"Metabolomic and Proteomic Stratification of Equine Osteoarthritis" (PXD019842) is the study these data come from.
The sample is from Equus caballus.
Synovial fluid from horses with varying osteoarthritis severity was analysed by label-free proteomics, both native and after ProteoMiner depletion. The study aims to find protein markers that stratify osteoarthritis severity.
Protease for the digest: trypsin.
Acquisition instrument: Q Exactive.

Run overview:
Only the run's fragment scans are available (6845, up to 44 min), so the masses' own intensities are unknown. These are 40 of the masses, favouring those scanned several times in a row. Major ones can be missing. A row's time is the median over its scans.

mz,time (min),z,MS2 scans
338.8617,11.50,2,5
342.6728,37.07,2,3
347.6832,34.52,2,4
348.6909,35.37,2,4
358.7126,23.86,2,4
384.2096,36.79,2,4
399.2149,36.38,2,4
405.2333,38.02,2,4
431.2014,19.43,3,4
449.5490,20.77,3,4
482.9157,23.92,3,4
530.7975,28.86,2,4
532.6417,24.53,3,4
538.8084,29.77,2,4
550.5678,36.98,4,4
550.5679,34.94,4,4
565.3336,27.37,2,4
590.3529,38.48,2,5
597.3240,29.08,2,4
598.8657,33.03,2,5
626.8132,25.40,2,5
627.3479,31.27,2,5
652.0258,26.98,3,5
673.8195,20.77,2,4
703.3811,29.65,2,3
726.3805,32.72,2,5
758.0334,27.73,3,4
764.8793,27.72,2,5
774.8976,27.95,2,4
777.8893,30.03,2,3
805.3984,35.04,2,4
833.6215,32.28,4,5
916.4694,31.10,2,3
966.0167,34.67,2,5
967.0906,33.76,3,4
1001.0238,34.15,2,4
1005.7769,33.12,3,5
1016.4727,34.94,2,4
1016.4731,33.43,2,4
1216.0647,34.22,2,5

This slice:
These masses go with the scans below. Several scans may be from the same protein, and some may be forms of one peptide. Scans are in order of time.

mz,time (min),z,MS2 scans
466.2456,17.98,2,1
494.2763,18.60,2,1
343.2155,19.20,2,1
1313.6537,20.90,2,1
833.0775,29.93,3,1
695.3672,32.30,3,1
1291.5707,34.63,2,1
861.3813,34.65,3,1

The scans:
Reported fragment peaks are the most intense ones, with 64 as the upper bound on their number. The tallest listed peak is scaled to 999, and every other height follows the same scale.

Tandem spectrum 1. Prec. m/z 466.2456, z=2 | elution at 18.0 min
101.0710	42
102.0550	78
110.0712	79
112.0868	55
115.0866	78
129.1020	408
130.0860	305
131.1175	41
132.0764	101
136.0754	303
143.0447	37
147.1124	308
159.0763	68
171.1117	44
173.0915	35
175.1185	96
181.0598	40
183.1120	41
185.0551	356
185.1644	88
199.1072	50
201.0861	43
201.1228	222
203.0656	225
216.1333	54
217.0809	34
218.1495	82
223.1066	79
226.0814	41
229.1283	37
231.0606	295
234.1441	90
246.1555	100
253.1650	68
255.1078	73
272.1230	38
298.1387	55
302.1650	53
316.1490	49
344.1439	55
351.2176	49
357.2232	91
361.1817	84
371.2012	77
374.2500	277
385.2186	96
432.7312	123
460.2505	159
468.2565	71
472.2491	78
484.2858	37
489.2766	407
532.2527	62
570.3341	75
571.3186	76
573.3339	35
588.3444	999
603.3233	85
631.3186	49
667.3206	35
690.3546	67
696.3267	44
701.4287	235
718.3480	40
Proposed peptide: DDIVDRAK, confident
Source protein: Glycine--tRNA ligase (GARS1, F7CMB4)
Interpreted peaks: y1 = 147.1124; y2 = 218.1495; y3 = 374.2500; y4 = 489.2766; y5 = 588.3444; y6 = 701.4287; y6²⁺ = 351.2176; b2 = 231.0606; b3 = 344.1439; y1-H2O = 129.1020; y1-NH3 = 130.0860; y2-NH3 = 201.1228; y3-NH3 = 357.2232; y4-NH3 = 472.2491; y5-H2O = 570.3341; y5-NH3 = 571.3186; b6-H2O = 696.3267; a2 = 203.0656; a3 = 316.1490; int. VDR = 371.2012; int. IVDR = 484.2858; immonium R-NH3 = 112.0868

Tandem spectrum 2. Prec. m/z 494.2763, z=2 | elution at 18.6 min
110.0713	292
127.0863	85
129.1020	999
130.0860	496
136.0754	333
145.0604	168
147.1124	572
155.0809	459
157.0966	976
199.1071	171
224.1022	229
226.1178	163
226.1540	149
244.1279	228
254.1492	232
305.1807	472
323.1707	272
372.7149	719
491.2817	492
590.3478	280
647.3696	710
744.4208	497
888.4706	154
Proposed peptide: VGSPGVSVSAK, confident
Source protein: AHNAK nucleoprotein (AHNAK, A0A3Q2HJF2)
Interpreted peaks: y1 = 147.1124; y3 = 305.1807; y5 = 491.2817; y6 = 590.3478; y7 = 647.3696; y8 = 744.4208; y8²⁺ = 372.7149; y10 = 888.4706; b2 = 157.0966; b3 = 244.1279; y1-NH3 = 130.0860; b3-H2O = 226.1178; b4-H2O = 323.1707; a2 = 129.1020; int. PG-CO = 127.0863; int. GS = 145.0604; int. PG = 155.0809; int. PGV = 254.1492

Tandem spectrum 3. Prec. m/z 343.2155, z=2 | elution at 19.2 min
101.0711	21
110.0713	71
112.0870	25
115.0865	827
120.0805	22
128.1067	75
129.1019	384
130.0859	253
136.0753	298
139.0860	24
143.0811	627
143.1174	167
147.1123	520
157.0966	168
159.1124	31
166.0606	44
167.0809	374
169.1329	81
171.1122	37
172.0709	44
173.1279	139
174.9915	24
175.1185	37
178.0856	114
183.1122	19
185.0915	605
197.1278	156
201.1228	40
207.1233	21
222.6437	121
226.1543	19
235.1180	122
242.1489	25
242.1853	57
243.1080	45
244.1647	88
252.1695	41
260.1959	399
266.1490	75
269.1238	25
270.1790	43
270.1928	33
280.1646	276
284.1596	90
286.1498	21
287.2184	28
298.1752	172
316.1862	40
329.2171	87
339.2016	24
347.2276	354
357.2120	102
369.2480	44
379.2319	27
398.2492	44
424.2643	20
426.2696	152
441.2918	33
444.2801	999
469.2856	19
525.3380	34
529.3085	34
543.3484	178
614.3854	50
Proposed peptide: AAVPSIK, confident
Source protein: Phosphoglycerate kinase 1 (PGK1, P00559)
Interpreted peaks: y1 = 147.1123; y2 = 260.1959; y3 = 347.2276; y4 = 444.2801; y4²⁺ = 222.6437; y5 = 543.3484; y6 = 614.3854; b2 = 143.0811; b3 = 242.1489; b4 = 339.2016; y1-H2O = 129.1019; y1-NH3 = 130.0859; y2-H2O = 242.1853; y3-H2O = 329.2171; y4-H2O = 426.2696; y5-H2O = 525.3380; a2 = 115.0865; int. AV-CO = 143.1174; int. PS-CO = 157.0966; int. PS-H2O = 167.0809; int. VP-CO = 169.1329; int. AV = 171.1122; int. SI-CO = 173.1279; int. SI-H2O = 183.1122; int. PS = 185.0915; int. VP = 197.1278; int. SI = 201.1228; int. VPS-H2O = 266.1490; int. PSI-H2O = 280.1646; int. VPS = 284.1596; int. PSI = 298.1752

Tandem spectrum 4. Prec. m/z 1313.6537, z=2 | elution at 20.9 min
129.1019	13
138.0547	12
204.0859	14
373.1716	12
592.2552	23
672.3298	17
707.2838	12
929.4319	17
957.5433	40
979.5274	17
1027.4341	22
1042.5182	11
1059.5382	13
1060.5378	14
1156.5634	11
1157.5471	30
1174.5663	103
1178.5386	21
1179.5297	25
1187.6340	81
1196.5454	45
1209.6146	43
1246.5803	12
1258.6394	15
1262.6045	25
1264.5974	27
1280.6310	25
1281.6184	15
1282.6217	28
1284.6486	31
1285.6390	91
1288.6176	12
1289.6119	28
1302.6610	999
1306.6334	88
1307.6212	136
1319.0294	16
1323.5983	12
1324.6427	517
Proposed peptide: M(ox)PTWGGAQSKPEKGLIMKFC(cam)TSR, doubtful; alternatively (ac)-LWFIPNMARMRMTC(cam)IQVTMGK, doubtful
Different peptides fit this precursor.
Interpreted peaks, taking the likeliest candidate: y7 = 929.4319; y8 = 1042.5182; b11 = 1157.5471; b21-NH3²⁺ = 1174.5663

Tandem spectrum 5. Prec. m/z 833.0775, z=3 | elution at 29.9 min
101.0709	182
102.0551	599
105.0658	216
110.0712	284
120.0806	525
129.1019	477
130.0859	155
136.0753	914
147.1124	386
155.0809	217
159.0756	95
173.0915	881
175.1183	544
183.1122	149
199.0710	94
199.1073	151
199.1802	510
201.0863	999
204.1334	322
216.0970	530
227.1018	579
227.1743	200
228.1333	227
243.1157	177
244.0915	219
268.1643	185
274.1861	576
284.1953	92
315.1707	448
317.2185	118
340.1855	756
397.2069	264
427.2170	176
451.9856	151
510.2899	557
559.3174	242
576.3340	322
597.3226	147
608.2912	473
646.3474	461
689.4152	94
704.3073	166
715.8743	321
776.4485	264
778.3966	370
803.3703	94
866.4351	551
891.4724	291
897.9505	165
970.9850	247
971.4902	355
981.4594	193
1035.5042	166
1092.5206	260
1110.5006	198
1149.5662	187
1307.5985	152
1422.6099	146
Proposed peptide: AELNEFLTRELAEDGYSGVEVR, confident
Source protein: Small ribosomal subunit protein uS3 (RPS3, F7BA94)
Interpreted peaks: y1 = 175.1183; y2 = 274.1861; y5 = 559.3174; y6 = 646.3474; y8 = 866.4351; y9 = 981.4594; y10 = 1110.5006; y17²⁺ = 970.9850; y18²⁺ = 1035.5042; y19²⁺ = 1092.5206; b2 = 201.0863; a2 = 173.0915; immonium E = 102.0551; immonium F = 120.0806; immonium Y = 136.0753; y17²⁺+i = 971.4902

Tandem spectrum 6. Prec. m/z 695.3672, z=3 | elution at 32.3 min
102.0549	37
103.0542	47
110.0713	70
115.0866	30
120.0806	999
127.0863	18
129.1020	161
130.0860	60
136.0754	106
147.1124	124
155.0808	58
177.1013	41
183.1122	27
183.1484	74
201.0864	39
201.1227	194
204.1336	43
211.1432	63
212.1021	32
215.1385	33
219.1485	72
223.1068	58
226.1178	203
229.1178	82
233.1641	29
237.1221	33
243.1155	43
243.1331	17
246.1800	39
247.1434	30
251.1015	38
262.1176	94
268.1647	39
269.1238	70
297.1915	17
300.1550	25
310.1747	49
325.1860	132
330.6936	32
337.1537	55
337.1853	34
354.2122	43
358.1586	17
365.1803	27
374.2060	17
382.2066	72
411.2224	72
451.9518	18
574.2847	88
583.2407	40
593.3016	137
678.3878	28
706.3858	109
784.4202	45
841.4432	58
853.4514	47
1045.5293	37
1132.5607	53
Proposed peptide: PQVPNGIFVSGFGPLYTYK, confident
Source protein: Complement component 4 binding protein alpha (C4BPA, A0A3Q2HVB6)
Interpreted peaks: y1 = 147.1124; y2 = 310.1747; y3 = 411.2224; y4 = 574.2847; y6 = 784.4202; y7 = 841.4432; y9 = 1045.5293; y10 = 1132.5607; b2 = 226.1178; b3 = 325.1860; b6 = 593.3016; b7 = 706.3858; b8 = 853.4514; y1-H2O = 129.1020; y1-NH3 = 130.0860; a3 = 297.1915; a7 = 678.3878; int. GP-CO = 127.0863; int. GP = 155.0808; int. PL-CO = 183.1484; int. PL = 211.1432; int. PN = 212.1021; int. FV-CO = 219.1485; int. FV = 247.1434; int. GFG = 262.1176; int. GPL = 268.1647; int. PNG = 269.1238; int. PLY = 374.2060; int. PNGI = 382.2066; immonium F = 120.0806; immonium Y = 136.0754

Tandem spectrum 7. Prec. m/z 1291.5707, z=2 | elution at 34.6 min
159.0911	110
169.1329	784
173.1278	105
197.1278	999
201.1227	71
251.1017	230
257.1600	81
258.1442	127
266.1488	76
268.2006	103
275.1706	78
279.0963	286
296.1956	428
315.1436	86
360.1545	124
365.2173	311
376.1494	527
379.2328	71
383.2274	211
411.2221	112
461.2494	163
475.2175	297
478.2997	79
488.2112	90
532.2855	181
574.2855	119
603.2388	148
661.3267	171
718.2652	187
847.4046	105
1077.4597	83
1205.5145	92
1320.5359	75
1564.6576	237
Proposed peptide: DYPVVSIEDPFDQDDWEAWQK, confident
Source protein: phosphopyruvate hydratase (ENO1, A0A3Q2IEM4)
Interpreted peaks: y2 = 275.1706; y3 = 461.2494; y4 = 532.2855; y6 = 847.4046; y8 = 1077.4597; y9 = 1205.5145; y10 = 1320.5359; y12 = 1564.6576; b2 = 279.0963; b3 = 376.1494; b4 = 475.2175; b5 = 574.2855; y2-H2O = 257.1600; y2-NH3 = 258.1442; a2 = 251.1017; int. PV-CO = 169.1329; int. SI-CO = 173.1278; int. PV = 197.1278; int. SI = 201.1227; int. PVV = 296.1956; int. WQ = 315.1436; int. DPF = 360.1545; int. PVVS = 383.2274; int. PFDQ = 488.2112; int. PFDQD = 603.2388; int. PFDQDD = 718.2652; immonium W = 159.0911

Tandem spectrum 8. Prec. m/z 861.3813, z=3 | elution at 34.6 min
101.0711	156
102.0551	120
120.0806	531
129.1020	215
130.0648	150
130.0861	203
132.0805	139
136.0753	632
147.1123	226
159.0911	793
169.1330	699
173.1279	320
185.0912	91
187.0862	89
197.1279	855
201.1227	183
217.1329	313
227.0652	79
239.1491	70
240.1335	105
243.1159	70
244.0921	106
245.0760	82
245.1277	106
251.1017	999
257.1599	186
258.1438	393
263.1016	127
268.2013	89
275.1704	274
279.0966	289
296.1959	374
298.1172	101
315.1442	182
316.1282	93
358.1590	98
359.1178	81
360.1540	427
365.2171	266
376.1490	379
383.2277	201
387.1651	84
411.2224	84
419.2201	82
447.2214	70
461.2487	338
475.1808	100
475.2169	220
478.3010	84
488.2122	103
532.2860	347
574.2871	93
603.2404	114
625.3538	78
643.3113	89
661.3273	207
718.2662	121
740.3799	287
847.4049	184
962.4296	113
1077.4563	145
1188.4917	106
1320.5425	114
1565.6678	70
Same neutral mass as scan 7, at another charge and at about the same time. Shared peaks include scan 7's b4, b5, y2, y3, y4, y6, y8 and y10.
Proposed peptide: DYPVVSIEDPFDQDDWEAWQK, confident
Source protein: phosphopyruvate hydratase (ENO1, A0A3Q2IEM4)
Interpreted peaks: y1 = 147.1123; y2 = 275.1704; y3 = 461.2487; y4 = 532.2860; y6 = 847.4049; y7 = 962.4296; y8 = 1077.4563; y10 = 1320.5425; b2 = 279.0966; b3 = 376.1490; b4 = 475.2169; b5 = 574.2871; y1-H2O = 129.1020; y1-NH3 = 130.0861; y2-H2O = 257.1599; y2-NH3 = 258.1438; y9-NH3 = 1188.4917; b6-H2O = 643.3113; a2 = 251.1017; a4 = 447.2214; int. PV-CO = 169.1330; int. SI-CO = 173.1279; int. PV = 197.1279; int. SI = 201.1227; int. PF-CO = 217.1329; int. ED-H2O = 227.0652; int. DQ = 244.0921; int. ED = 245.0760; int. PF = 245.1277; int. FD = 263.1016; int. PVV = 296.1959; int. WE-H2O = 298.1172; int. WQ = 315.1442; int. WE = 316.1282; int. IED = 358.1590; int. DQD = 359.1178; int. DPF = 360.1540; int. PVVS = 383.2277; int. WEA = 387.1651; int. DPFD = 475.1808; int. PFDQ = 488.2122; int. PFDQD = 603.2404; int. PVVSIE = 625.3538; int. PFDQDD = 718.2662; immonium Q = 101.0711; immonium E = 102.0551; immonium F = 120.0806; immonium Y = 136.0753; immonium W = 159.0911

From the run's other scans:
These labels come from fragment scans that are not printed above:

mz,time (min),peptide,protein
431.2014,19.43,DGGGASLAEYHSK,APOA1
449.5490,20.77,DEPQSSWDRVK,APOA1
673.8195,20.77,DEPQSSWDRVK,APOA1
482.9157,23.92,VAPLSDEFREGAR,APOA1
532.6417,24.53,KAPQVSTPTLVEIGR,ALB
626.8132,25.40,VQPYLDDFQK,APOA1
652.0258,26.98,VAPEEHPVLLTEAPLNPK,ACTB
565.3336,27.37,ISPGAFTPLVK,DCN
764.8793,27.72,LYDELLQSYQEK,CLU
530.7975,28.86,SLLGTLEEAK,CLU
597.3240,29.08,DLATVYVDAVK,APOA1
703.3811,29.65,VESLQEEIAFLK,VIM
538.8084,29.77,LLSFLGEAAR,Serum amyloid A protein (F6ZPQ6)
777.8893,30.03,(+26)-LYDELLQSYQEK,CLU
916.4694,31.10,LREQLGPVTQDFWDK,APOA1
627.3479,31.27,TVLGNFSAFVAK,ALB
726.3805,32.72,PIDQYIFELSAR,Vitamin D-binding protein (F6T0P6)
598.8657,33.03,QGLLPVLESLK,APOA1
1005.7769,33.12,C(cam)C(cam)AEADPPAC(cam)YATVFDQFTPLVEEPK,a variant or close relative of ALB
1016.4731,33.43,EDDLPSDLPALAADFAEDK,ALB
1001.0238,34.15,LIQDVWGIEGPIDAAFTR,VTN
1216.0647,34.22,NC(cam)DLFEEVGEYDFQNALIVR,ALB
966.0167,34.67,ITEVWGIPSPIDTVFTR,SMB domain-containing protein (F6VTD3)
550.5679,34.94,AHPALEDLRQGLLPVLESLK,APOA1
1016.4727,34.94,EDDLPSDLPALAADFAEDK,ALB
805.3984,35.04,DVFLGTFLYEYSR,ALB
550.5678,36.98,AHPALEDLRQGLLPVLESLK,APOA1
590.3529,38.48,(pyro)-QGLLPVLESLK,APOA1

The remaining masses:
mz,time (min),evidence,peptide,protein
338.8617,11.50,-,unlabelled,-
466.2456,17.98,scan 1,DDIVDRAK,GARS1
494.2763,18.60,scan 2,VGSPGVSVSAK,AHNAK
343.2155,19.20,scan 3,AAVPSIK,PGK1
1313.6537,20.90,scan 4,M(ox)PTWGGAQSKPEKGLIMKFC(cam)TSR (only a guess),-
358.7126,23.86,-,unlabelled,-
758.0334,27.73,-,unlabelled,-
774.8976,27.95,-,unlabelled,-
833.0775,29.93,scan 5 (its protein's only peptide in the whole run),AELNEFLTRELAEDGYSGVEVR,RPS3 (rests on one peptide)
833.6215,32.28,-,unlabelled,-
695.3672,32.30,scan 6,PQVPNGIFVSGFGPLYTYK,C4BPA
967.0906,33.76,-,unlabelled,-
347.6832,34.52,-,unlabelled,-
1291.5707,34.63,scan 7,DYPVVSIEDPFDQDDWEAWQK,ENO1
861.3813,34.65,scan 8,DYPVVSIEDPFDQDDWEAWQK,ENO1
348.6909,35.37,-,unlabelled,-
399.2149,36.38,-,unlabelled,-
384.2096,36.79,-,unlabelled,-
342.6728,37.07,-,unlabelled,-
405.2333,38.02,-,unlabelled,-